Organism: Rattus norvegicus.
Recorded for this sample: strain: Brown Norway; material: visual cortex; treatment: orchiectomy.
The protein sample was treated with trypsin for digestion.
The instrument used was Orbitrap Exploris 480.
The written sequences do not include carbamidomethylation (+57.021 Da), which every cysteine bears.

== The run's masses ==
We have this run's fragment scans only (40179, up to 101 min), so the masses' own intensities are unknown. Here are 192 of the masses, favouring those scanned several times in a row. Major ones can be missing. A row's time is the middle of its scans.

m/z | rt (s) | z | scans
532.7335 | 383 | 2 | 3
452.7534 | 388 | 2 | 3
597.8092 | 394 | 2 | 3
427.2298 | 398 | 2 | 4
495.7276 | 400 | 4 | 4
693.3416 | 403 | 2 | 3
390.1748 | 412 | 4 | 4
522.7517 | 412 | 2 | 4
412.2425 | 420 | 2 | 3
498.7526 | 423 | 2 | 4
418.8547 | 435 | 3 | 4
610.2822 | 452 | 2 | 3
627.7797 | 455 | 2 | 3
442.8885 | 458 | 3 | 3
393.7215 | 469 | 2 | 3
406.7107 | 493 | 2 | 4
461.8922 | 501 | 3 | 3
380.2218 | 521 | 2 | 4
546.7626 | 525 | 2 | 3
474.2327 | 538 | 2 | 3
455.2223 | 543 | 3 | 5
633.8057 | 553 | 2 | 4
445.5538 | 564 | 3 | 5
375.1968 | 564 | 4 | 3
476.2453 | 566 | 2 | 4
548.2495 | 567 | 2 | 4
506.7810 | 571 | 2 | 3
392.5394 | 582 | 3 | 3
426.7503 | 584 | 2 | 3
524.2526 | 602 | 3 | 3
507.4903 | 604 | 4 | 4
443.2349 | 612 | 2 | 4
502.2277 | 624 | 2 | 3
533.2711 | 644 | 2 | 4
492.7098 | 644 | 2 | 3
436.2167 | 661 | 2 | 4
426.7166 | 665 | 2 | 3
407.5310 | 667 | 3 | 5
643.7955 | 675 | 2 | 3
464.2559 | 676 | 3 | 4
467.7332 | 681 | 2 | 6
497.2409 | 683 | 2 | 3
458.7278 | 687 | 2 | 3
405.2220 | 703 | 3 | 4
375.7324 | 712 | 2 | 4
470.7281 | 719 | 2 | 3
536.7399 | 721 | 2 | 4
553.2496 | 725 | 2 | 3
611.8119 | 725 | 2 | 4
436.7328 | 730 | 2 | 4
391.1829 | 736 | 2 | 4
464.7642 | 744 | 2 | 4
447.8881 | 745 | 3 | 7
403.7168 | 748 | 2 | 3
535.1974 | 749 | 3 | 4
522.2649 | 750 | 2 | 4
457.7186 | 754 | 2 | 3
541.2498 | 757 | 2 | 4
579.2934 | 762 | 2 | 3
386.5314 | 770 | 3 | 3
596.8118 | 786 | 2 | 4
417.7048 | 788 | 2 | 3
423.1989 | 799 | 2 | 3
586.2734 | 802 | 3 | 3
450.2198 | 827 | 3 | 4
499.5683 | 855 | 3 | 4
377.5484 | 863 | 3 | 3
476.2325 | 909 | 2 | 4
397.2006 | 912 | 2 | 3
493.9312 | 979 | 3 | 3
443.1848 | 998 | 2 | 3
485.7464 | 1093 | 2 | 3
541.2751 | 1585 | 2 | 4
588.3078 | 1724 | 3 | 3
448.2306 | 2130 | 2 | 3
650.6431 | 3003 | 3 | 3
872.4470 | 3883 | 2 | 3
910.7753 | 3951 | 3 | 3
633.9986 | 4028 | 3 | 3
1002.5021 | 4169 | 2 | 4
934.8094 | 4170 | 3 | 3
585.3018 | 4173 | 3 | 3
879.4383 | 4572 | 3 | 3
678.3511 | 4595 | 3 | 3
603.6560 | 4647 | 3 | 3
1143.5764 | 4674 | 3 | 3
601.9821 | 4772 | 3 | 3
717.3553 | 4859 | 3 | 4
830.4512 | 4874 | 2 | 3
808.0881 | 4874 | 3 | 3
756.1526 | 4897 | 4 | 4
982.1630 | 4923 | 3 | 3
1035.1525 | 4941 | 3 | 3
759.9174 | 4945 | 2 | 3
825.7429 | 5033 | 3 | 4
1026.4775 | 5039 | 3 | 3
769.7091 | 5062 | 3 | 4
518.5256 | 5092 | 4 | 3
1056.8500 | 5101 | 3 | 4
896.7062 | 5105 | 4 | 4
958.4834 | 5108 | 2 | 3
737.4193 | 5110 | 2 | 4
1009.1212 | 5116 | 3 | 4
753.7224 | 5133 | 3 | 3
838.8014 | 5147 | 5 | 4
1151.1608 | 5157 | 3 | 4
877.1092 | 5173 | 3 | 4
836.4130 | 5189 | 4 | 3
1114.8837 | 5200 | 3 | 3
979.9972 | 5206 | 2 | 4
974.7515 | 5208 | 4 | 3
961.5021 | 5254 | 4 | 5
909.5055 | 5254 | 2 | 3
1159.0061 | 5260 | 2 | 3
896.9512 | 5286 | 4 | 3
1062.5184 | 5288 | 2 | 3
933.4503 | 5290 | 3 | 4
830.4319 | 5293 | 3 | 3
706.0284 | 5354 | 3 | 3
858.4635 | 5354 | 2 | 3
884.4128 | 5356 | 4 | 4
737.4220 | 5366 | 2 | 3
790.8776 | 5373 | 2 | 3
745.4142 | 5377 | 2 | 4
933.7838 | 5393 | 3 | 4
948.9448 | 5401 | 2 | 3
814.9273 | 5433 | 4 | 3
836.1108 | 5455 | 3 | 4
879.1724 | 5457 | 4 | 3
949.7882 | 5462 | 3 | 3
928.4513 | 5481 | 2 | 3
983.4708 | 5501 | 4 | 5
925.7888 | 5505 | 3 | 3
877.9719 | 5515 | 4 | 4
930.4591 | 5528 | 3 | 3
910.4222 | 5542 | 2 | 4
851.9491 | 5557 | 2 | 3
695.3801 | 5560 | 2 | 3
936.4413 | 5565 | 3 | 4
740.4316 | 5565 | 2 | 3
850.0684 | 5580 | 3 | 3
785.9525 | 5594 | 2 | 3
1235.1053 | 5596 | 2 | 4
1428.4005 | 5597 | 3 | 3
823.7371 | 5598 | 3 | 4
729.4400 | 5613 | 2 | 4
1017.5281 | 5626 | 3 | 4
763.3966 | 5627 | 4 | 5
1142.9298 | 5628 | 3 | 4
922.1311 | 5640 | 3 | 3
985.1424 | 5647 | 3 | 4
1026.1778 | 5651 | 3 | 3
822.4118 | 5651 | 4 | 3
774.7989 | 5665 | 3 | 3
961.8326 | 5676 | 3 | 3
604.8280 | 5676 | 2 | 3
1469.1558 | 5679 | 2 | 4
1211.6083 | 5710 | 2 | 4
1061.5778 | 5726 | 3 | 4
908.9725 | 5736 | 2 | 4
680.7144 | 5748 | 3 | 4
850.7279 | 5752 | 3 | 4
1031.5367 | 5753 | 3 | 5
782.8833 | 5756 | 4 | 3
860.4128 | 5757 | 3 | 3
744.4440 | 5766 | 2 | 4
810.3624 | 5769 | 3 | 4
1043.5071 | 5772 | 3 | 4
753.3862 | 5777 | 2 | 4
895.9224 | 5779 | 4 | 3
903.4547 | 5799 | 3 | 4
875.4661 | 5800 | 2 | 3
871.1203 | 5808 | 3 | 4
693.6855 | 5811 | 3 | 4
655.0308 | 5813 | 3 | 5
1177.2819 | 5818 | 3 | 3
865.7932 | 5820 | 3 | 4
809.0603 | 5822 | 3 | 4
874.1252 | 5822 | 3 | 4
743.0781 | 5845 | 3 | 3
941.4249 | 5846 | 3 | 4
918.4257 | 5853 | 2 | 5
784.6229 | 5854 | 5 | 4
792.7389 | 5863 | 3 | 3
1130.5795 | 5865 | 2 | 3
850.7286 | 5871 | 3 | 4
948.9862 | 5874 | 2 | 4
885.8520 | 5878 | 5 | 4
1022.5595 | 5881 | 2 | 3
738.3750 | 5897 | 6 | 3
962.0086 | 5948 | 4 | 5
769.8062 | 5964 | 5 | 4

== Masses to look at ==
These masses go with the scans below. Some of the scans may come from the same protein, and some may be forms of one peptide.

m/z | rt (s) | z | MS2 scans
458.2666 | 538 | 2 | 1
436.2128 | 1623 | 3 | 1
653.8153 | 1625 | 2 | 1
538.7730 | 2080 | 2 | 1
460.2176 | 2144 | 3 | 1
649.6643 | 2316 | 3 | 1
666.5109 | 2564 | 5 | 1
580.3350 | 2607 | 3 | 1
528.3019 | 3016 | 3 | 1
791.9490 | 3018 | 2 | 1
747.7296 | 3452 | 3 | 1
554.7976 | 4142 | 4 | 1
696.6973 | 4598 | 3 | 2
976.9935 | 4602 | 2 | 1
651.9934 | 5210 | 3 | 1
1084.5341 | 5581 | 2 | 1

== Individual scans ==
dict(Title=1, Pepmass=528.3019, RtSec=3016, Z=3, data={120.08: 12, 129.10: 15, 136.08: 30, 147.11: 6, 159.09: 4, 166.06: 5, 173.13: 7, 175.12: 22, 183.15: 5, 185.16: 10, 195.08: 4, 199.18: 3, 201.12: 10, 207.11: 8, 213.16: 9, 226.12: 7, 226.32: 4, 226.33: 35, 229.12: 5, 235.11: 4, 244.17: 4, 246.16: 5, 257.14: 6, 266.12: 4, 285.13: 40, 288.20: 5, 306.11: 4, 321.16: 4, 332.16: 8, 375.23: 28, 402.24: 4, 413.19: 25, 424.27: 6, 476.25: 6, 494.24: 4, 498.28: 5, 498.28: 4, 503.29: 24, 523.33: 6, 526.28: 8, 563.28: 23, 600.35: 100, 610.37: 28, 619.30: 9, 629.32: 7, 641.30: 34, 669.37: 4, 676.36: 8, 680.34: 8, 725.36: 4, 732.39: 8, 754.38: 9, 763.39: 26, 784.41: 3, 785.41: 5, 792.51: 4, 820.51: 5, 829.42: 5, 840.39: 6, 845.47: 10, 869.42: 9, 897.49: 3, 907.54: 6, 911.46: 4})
Ions assigned: b6 (610.37), y7 (763.39), y5 (563.28), y1 (175.12), y6 (676.36), b5 (523.33), b9 (907.54), y4 (476.25), b4 (424.27), y2 (246.16), b8 (820.51), b13^2+ (669.37), a8 (792.51)
Candidates:
1. RPAVVSPLSLSTEAR (almost certain)

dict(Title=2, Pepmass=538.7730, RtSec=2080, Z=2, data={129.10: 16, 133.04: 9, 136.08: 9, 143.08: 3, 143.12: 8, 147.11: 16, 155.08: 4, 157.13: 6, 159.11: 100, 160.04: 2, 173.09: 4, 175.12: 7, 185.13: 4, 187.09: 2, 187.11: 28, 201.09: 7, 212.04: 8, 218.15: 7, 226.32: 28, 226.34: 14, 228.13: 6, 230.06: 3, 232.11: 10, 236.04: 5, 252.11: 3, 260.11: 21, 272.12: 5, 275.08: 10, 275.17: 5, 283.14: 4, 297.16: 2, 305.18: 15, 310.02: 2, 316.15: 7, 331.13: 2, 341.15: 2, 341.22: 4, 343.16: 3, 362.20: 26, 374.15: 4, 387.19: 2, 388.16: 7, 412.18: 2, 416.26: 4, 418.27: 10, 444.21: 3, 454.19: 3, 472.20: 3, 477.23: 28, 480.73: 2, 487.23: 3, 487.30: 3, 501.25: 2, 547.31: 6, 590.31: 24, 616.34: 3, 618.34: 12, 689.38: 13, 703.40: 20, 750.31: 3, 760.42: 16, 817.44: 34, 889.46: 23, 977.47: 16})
Ions assigned: y8 (817.44), y5 (477.23), y4 (362.20), y6 (590.31), b2 (260.11), y7 (703.40), y1-18 (129.10), y9 (977.47), y1 (147.11), a2 (232.11), imm C(cam) (133.04), int. IDS (316.15), y2 (218.15), int. CNL (388.16), y3 (275.17), int. NLI (341.22), b3 (374.15), b4 (487.23), int. CNLI (501.25), int. DSGA (331.13), y9-17^2+ (480.73)
Candidates:
1. VCNLIDSGAK (almost certain)

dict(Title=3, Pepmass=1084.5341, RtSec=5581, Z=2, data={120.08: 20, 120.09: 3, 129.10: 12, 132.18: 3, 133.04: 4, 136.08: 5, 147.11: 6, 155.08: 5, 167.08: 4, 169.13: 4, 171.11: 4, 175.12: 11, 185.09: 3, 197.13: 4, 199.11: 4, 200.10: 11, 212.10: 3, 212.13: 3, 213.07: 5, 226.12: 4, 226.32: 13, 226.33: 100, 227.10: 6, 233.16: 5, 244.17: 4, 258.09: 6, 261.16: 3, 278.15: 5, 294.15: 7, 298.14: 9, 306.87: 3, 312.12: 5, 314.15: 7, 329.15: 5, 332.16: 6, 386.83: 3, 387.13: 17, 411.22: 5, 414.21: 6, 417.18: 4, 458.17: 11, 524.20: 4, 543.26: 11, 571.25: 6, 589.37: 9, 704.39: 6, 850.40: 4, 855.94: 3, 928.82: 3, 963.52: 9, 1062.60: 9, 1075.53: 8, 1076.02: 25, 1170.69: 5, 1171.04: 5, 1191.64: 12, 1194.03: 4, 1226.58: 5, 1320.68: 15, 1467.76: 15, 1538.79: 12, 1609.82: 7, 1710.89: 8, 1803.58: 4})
Ions assigned: precursor-17^2+ (1076.02), imm F (120.08), y11 (1320.68), y12 (1467.76), y10 (1191.64), y13 (1538.79), y1 (175.12), b2 (200.10), y8 (963.52), y9 (1062.60), y5 (589.37), precursor-18^2+ (1075.53), y15 (1710.89), y14 (1609.82), y6 (704.39), b3-17 (312.12), b3 (329.15), y15^2+ (855.94)
Candidates:
1. QAEETAAFEEVMKDLSLTR (almost certain)

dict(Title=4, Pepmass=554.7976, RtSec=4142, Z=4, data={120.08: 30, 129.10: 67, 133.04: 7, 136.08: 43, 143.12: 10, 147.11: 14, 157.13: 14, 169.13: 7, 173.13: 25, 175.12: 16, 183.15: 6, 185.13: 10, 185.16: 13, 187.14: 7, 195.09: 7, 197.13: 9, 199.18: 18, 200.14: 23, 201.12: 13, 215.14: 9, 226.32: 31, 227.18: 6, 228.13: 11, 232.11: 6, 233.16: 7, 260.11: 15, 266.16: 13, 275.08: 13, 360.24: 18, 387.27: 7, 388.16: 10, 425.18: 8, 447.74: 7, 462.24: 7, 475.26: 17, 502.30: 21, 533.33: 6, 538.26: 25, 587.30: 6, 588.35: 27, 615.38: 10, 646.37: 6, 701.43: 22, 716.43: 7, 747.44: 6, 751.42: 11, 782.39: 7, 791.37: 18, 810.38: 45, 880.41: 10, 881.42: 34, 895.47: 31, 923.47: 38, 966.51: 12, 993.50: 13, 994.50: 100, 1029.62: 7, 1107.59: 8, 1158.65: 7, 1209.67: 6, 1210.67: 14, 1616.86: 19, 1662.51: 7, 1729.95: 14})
Relative to scan 2, the neutral mass is about 1139.63 Da heavier. The peaks in common include scan 2's b2 and y1. Shifted by that mass: scan 2's y5 to 1616.86 (y16 here), y6 to 1729.95 (y17 here).
Ions assigned: y1-18 (129.10), y5 (588.35), y6 (701.43), y16 (1616.86), y3 (360.24), y4 (475.26), b2 (260.11), y17 (1729.95), y1 (147.11), y15^2+ (751.42), imm C(cam) (133.04), y11 (1158.65), a2 (232.11)
Candidates:
1. VCNLIDSGAKEGASILLDGRK (almost certain)

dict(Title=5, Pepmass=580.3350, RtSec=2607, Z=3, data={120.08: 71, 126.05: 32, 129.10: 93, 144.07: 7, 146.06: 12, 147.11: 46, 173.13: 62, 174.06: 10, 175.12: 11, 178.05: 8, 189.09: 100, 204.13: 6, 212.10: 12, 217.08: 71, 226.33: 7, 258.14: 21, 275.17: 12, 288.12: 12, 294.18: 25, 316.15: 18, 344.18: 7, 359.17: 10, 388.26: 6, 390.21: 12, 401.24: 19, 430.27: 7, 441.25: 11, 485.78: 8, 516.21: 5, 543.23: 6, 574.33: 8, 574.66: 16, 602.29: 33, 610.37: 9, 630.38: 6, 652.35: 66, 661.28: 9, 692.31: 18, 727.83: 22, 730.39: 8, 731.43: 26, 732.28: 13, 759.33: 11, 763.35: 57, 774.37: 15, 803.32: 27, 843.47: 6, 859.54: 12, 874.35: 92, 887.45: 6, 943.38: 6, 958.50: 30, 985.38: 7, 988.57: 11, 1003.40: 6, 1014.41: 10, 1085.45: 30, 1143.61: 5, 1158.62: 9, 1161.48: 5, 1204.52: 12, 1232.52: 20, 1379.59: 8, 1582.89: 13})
Ions assigned: precursor-17^3+ (574.66), y15 (1582.89), y1 (175.12), b6 (610.37), precursor-18^3+ (574.33)
Candidates:
1. RPAVVSPLSLSTEARR (about even)
Another precursor seems to contribute: TVDLKPDWGK, 2+, precursor 579.81. Ions: y1 (147.11), y2 (204.13), b3 (316.15), y3 (390.21), y5 (602.29), y6 (730.39), y7 (843.47), y8 (958.50)

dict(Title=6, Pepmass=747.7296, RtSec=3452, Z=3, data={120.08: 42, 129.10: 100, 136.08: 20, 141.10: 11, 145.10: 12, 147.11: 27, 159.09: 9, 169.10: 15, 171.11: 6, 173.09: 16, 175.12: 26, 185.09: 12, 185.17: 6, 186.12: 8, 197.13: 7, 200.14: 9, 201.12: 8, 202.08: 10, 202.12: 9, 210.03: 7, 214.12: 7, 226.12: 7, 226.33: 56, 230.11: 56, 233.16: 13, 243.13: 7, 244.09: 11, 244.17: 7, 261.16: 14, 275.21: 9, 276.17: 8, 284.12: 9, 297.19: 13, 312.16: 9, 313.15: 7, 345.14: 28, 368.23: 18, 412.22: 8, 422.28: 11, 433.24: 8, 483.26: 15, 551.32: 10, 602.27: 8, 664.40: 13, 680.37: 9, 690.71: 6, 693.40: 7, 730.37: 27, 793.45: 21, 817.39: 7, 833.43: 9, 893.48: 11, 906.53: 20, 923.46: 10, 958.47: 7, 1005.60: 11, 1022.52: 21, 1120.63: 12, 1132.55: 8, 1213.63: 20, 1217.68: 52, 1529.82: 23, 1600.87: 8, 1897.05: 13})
Ions assigned: y1-18 (129.10), b2 (230.11), y10 (1217.68), imm F (120.08), b3 (345.14), y1 (147.11), y13 (1529.82), y6 (793.45), y7 (906.53), int. PAKA (368.23), y17 (1897.05), y5 (664.40), int. PAK (297.19), y9 (1120.63), y8 (1005.60), y3 (422.28), y4 (551.32), b9 (923.46), int. PDV (312.16), y2 (275.21), a2 (202.12), int. DPA (284.12), int. DPAK (412.22), y14 (1600.87), int. PNT (313.15)
Candidates:
1. TQDPAKAPNTPDVLEIEFKK (almost certain)
Another precursor seems to contribute: TASNVEEAFINTAK, 2+, precursor 747.88. Ions: b2 (173.09), y4 (433.24), y6 (693.40), y8 (893.48), y9 (1022.52)

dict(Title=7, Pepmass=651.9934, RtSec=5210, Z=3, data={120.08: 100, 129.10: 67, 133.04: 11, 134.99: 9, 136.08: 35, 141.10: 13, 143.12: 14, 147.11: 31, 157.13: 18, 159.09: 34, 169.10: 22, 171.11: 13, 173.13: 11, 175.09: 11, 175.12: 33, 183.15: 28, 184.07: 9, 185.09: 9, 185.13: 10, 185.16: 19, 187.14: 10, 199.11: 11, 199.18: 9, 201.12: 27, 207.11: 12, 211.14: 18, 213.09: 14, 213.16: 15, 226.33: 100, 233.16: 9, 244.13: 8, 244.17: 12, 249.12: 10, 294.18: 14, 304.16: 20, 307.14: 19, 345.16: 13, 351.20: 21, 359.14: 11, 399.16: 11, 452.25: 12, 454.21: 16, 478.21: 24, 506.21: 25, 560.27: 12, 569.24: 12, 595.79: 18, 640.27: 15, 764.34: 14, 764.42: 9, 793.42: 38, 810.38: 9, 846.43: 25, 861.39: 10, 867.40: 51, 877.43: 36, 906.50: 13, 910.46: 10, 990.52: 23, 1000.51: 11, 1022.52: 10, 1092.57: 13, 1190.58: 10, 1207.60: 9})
Ions assigned: imm F (120.08), y1-18 (129.10), y8 (867.40), b7 (877.43), imm Y (136.08), y1 (147.11), a2 (201.12), y2 (307.14), y3 (454.21), y5 (640.27), b6 (764.34), y4 (569.24), imm C(cam) (133.04), y7 (810.38)
Candidates:
1. N(+0.98)LDKEYLPIGGLADFCK (highly likely)

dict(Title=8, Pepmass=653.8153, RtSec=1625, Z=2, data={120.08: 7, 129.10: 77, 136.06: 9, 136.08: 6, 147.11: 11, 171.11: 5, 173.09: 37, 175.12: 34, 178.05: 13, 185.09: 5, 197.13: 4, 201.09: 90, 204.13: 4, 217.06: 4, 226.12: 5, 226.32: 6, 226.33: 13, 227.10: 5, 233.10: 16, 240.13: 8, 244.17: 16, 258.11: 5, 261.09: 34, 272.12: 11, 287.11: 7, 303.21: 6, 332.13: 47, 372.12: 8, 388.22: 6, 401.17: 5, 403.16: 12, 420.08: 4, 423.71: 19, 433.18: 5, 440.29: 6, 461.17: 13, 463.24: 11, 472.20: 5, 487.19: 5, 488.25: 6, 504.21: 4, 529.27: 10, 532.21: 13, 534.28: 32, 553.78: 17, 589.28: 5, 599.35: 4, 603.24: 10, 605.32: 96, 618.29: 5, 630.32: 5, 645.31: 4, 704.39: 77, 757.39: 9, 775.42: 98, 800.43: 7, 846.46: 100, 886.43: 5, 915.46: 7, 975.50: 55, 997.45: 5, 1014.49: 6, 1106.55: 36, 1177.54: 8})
Ions assigned: y8 (846.46), y7 (775.42), y5 (605.32), b2 (201.09), y6 (704.39), y9 (975.50), b3 (332.13), a2 (173.09), y10 (1106.55), y1 (175.12), int. EM (261.09), y4 (534.28), y10^2+ (553.78), int. EM-28 (233.10), b4 (461.17), b5 (532.21), int. MEAA (403.16), y3 (463.24), int. EAA (272.12), b6 (603.24), y2 (303.21), y7^2+ (388.22), a4 (433.18), int. AV (171.11), y11^2+ (618.29), a5 (504.21)
Candidates:
1. AEMEAAVAACKR (almost certain)

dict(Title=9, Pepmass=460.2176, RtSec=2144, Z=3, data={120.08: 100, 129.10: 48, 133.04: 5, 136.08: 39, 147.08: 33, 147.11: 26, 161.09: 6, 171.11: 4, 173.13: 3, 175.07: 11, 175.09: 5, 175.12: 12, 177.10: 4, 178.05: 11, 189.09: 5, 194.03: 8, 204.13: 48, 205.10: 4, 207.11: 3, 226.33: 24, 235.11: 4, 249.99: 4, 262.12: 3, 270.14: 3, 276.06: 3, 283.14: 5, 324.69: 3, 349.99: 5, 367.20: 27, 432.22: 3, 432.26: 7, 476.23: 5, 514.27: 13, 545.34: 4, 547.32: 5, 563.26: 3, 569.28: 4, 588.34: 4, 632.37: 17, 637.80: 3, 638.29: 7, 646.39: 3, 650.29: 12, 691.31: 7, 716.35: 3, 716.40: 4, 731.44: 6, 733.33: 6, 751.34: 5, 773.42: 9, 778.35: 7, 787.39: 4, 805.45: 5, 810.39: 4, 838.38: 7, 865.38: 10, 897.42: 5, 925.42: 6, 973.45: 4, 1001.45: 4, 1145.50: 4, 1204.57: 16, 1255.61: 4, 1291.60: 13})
Ions assigned: imm F (120.08), y1-18 (129.10), y2 (204.13), imm Y (136.08), a2 (147.08), y3 (367.20), y1 (147.11), y10 (1204.57), y4 (514.27), y11 (1291.60), b6 (650.29), b2 (175.07), b8 (865.38), b7-18 (733.33), int. FRGD (476.23), b7 (751.34), int. SF (235.11), int. NF (262.12), y11-17^2+ (637.80), int. SF-28 (207.11)
Candidates:
1. SSFRGDTNFYGK (almost certain)

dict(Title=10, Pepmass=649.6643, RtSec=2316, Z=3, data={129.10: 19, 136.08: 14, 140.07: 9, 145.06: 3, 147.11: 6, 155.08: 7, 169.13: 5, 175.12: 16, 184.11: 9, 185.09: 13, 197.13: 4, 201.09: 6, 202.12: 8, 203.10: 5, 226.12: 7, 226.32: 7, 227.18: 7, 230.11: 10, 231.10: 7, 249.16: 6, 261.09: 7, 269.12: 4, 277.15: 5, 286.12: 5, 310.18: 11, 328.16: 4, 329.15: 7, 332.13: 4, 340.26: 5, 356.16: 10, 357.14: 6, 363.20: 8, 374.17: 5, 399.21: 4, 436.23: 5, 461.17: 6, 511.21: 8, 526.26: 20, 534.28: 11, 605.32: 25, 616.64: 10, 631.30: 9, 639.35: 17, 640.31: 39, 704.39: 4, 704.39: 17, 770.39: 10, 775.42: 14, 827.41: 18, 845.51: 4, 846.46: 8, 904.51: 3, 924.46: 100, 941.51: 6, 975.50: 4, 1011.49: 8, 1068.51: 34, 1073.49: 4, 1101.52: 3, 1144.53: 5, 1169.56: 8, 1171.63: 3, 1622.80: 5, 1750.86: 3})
Against scan 8, this peptide measures about 640.36 Da heavier. The peaks in common include scan 8's y1, y4, y5, y6, y7, y8 and y9. Moved by the same mass: that scan's b4 to 1101.52 (b10 here).
Ions assigned: y17^2+ (924.46), y5 (605.32), y1 (175.12), y7 (775.42), y4 (534.28), y17^3+ (616.64), y8 (846.46), int. AEME (461.17), y15 (1622.80), a2 (169.13), y9 (975.50), b2 (197.13), y6 (704.39), int. AEM (332.13), y16 (1750.86), b10 (1101.52)
Candidates:
1. VPQSTKAEMEAAVAACKR (almost certain)
Another precursor seems to contribute: QTGSPGMIYSTR, 2+, precursor 649.31. Ions: b2 (230.11), y3 (363.20), b4 (374.17), y4 (526.26), y5 (639.35), y6 (770.39), y7 (827.41), y9 (1011.49), y10 (1068.51), y11 (1169.56)

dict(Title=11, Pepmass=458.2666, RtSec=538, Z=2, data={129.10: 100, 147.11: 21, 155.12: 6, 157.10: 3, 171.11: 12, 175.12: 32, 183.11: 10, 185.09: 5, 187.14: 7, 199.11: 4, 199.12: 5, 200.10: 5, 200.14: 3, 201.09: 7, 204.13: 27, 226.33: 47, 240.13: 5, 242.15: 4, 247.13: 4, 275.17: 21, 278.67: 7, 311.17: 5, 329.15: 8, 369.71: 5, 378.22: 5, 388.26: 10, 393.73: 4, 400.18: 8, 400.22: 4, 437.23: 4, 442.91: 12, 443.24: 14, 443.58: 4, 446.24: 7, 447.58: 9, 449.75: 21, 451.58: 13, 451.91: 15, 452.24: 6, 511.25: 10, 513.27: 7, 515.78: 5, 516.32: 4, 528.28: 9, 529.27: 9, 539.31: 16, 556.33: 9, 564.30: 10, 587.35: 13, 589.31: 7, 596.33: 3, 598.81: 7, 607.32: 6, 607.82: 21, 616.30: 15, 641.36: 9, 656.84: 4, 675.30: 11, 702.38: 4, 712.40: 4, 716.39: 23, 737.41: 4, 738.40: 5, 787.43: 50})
Ions assigned: y1-18 (129.10), y8 (787.43), y2 (204.13), y7 (716.39), y3 (275.17), y1 (147.11), precursor-17^2+ (449.75), y6 (587.35), b5-17 (511.25), y4 (388.26), b2-17 (183.11), b5 (528.28), b6 (641.36), int. AEAQ (400.18), int. EAQ (329.15), b3-18 (311.17), int. IAG (242.15), y5 (516.32), b4 (400.22), b7 (712.40), b2 (200.14)
Candidates:
1. KAEAQIAGK (almost certain)

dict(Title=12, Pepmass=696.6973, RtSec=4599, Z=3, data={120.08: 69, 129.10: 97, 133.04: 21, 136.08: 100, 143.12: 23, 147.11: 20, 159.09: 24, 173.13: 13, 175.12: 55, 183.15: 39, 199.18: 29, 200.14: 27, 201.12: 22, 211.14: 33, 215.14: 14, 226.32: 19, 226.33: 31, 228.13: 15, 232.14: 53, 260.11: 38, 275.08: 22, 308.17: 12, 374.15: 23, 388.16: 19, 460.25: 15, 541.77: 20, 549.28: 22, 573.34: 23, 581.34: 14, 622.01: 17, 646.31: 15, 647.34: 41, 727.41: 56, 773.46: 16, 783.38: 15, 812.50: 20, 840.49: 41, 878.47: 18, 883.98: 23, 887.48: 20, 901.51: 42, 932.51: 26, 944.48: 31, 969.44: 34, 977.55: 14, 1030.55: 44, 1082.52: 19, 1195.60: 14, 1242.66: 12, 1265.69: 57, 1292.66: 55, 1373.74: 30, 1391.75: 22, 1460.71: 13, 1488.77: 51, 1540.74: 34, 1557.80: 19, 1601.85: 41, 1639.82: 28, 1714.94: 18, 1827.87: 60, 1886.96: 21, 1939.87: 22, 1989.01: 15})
Against scan 4, the neutral mass is about 128.09 Da lighter. Shared peaks include that scan's b2. Shifted by that mass: scan 4's y3 to 232.14 (y2 here), y5 to 460.25 (y4 here), y6 to 573.34 (y5 here), y11 to 1030.55 (y10 here), y16 to 1488.77 (y15 here).
Ions assigned: y1 (175.12), y2 (232.14), y15 (1488.77), y10 (1030.55), y9 (901.51), y16 (1601.85), b2 (260.11), y14 (1373.74), y5 (573.34), b3 (374.15), imm C(cam) (133.04), int. CNL (388.16), y17 (1714.94), y7 (773.46), y19 (1989.01), y4 (460.25)
Candidates:
1. VCNLIDSGAKEGASILLDGR (almost certain)
Another precursor seems to contribute: AVHGKDGKDYIFEVMDCSMPLIGEHQVEDR, 5+, precursor 695.93. Ions: b3 (308.17), y5 (646.31), y6 (783.38), y8 (969.44), y9 (1082.52), y10 (1195.60), y11 (1292.66), b13 (1460.71)

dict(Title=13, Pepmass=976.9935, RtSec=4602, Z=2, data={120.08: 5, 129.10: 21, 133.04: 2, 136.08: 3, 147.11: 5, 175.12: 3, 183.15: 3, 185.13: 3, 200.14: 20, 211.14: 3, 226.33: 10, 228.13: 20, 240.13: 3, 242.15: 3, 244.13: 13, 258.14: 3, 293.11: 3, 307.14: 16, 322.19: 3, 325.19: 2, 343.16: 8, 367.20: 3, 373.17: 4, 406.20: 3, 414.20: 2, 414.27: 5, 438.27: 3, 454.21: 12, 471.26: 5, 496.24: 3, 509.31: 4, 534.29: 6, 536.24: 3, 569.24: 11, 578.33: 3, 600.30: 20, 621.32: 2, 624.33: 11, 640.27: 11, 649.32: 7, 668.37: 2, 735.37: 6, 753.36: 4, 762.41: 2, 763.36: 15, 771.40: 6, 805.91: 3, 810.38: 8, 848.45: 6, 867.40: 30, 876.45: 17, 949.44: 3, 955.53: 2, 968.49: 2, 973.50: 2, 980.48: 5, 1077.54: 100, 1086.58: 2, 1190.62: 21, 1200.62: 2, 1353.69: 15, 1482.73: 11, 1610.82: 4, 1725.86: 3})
Compared with scan 7, the neutral mass is about 0.99 Da lighter. Recurring here: that scan's y1, y2, y3, y4, y5, y7 and y8. Shifted by that mass: scan 7's b6 to 763.36, b7 to 876.45.
Ions assigned: y10 (1077.54), y8 (867.40), y11 (1190.62), y1-18 (129.10), a2 (200.14), b2 (228.13), b5 (600.30), b7 (876.45), y2 (307.14), y12 (1353.69), b6 (763.36), int. DK (244.13), y3 (454.21), y5 (640.27), y4 (569.24), y13 (1482.73), b3 (343.16), y7 (810.38), a7 (848.45), int. KEYL (534.29), a6 (735.37), b4 (471.26), y1 (147.11), imm F (120.08), y9 (980.48), int. PIGGLA (509.31), int. DKE (373.17), y6 (753.36), y14 (1610.82), y15 (1725.86), int. LP-28 (183.15), y14^2+ (805.91), int. PIGGL (438.27), int. DKEY (536.24), int. EY (293.11), imm Y (136.08), int. GLA (242.15), int. LA (185.13), int. KE-18 (240.13), int. LP (211.14), int. KE (258.14), int. EYL (406.20), imm C(cam) (133.04), b9 (1086.58), b8 (973.50), b11 (1200.62), int. PIGG (325.19)
Candidates:
1. NLDKEYLPIGGLADFCK (almost certain)

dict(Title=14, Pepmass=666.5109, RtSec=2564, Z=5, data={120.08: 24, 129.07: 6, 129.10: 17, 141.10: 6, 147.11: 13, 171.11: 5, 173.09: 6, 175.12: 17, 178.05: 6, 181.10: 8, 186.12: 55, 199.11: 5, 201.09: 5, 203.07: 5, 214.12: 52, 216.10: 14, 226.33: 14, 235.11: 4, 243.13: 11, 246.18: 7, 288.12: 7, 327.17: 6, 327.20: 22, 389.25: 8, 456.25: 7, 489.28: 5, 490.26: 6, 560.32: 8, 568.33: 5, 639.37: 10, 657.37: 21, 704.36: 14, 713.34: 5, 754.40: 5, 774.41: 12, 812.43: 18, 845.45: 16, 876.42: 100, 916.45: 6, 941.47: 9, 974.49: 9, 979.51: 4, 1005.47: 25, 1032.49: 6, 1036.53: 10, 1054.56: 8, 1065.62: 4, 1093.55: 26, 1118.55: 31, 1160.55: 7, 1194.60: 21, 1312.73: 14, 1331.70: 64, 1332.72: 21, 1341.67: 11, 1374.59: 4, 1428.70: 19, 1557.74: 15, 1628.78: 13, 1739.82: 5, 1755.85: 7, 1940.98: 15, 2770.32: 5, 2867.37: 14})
Ions assigned: y10 (1093.55), imm F (120.08), y11 (1194.60), y13 (1428.70), y1 (175.12), y14 (1557.74), b2 (216.10), y15 (1628.78), y12 (1341.67), y9 (1036.53), y5 (639.37), y8^2+ (490.26), int. PTQ (327.17), y6 (754.40), y16-17 (1739.82), y4 (568.33), y8 (979.51), b13 (1374.59)
Candidates:
1. TNSDSALHQSTMTPTQAESFTGGPQDAHQKR (highly likely)
Another precursor seems to contribute: ATDAEADVASLNR, 2+, precursor 666.82. Ions: b2 (173.09), b3 (288.12), y4 (489.28), y5 (560.32), y7 (774.41), y8 (845.45), y9 (974.49), y11 (1160.55)

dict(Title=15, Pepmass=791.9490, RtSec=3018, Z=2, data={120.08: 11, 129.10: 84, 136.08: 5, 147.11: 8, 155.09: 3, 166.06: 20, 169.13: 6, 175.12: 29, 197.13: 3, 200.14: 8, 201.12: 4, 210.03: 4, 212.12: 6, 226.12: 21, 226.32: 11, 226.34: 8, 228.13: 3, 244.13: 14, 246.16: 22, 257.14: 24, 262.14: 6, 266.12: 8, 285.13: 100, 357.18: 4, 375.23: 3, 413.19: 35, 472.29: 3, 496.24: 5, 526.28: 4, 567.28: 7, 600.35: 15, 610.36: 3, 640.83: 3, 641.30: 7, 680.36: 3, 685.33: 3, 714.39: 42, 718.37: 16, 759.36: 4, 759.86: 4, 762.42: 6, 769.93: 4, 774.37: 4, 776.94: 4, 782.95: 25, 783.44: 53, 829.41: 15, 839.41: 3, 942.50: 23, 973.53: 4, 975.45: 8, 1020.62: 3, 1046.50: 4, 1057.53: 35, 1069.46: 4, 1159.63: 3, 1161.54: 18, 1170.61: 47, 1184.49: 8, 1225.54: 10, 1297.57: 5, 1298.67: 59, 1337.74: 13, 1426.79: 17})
The same neutral mass as scan 1, at another charge and at about the same time. Recurring here: that scan's b6, y1 and y2.
Ions assigned: precursor-17^2+ (783.44), y1 (175.12), precursor-18^2+ (782.95), y2 (246.16), y14 (1426.79), b13 (1337.74), y9 (973.53), y11 (1159.63), b6 (610.36), b10 (1020.62)
Candidates:
1. RPAVVSPLSLSTEAR (highly likely)
Another precursor seems to contribute: FHQLDIDNPQSIR, 2+, precursor 791.90. Ions: b2 (285.13), y3 (375.23), b3 (413.19), b4 (526.28), y5 (600.35), b5 (641.30), y6 (714.39), y7 (829.41), y8 (942.50), y9 (1057.53), y10 (1170.61), y11 (1298.67)

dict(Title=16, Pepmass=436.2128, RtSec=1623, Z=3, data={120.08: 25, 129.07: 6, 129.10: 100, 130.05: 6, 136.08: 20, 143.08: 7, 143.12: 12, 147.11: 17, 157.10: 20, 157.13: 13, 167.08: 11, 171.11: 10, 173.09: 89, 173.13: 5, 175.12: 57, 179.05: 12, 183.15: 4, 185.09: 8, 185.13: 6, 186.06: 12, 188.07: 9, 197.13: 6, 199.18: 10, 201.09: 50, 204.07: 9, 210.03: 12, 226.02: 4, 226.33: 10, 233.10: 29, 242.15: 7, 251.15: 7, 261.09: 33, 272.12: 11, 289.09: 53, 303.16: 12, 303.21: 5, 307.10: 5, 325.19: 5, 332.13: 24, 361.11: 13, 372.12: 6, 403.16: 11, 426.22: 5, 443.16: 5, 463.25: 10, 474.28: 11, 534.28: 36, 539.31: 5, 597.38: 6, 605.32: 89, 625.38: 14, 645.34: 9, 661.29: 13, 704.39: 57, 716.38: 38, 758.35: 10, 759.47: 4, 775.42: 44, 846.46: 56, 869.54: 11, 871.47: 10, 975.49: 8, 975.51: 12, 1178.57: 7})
The same neutral mass as scan 8, in a different charge state and at about the same time. Shared peaks include that scan's y2, y3, y4, y5, y6, y7, y8 and y9.
Ions assigned: y5 (605.32), a2 (173.09), y6 (704.39), y1 (175.12), y8 (846.46), b2 (201.09), y7 (775.42), y4 (534.28), int. EM (261.09), int. EM-28 (233.10), b3 (332.13), y5^2+ (303.16), int. AV-28 (143.12), y9 (975.51), int. MEAA (403.16), int. EAA (272.12), y3 (463.25), int. AV (171.11), int. AA (143.08), int. AAV (242.15), b4-18 (443.16), y2 (303.21)
Candidates:
1. AEMEAAVAACKR (almost certain)

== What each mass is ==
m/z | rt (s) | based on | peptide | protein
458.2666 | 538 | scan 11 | KAEAQIAGK | Got2
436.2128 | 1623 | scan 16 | AEMEAAVAACKR | Aldh6a1
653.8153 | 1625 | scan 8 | AEMEAAVAACKR | Aldh6a1
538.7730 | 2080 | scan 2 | VCNLIDSGAK | Aldh6a1
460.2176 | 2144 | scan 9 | SSFRGDTNFYGK | Aldh6a1
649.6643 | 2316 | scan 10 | VPQSTKAEMEAAVAACKR | Aldh6a1
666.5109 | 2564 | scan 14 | TNSDSALHQSTMTPTQAESFTGGPQDAHQKR | Crtc1
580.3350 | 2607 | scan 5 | RPAVVSPLSLSTEARR (uncertain) | Crtc1, if the peptide is right
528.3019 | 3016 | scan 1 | RPAVVSPLSLSTEAR | Crtc1
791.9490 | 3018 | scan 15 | RPAVVSPLSLSTEAR | Crtc1
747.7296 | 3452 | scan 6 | TQDPAKAPNTPDVLEIEFKK | Ass1
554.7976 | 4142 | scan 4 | VCNLIDSGAKEGASILLDGRK | Aldh6a1
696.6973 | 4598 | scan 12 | VCNLIDSGAKEGASILLDGR | Aldh6a1
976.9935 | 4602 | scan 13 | NLDKEYLPIGGLADFCK | Got2
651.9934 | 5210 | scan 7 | N(+0.98)LDKEYLPIGGLADFCK | Got2
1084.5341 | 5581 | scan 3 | QAEETAAFEEVMKDLSLTR | Crtc1

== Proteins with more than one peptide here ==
- Scans 1, 3, 14 and 15: 3 peptides of CREB-regulated transcription coactivator 1 (Crtc1, Q157S1). These scans cover residues 21-39, 149-179 and 303-317 of its 630 residues. Scan 5 may belong here too.
- Scans 2, 4, 8, 9, 10, 12 and 16: 6 peptides of Methylmalonate-semialdehyde/malonate-semialdehyde dehydrogenase [acylating], mitochondrial (Aldh6a1, Q02253). These scans cover residues 71-88, 367-387 and 489-500 of its 535 residues.
- Scans 7, 11 and 13: 2 peptides of Aspartate aminotransferase, mitochondrial (Got2, P00507). These scans cover residues 82-107 of its 430 residues.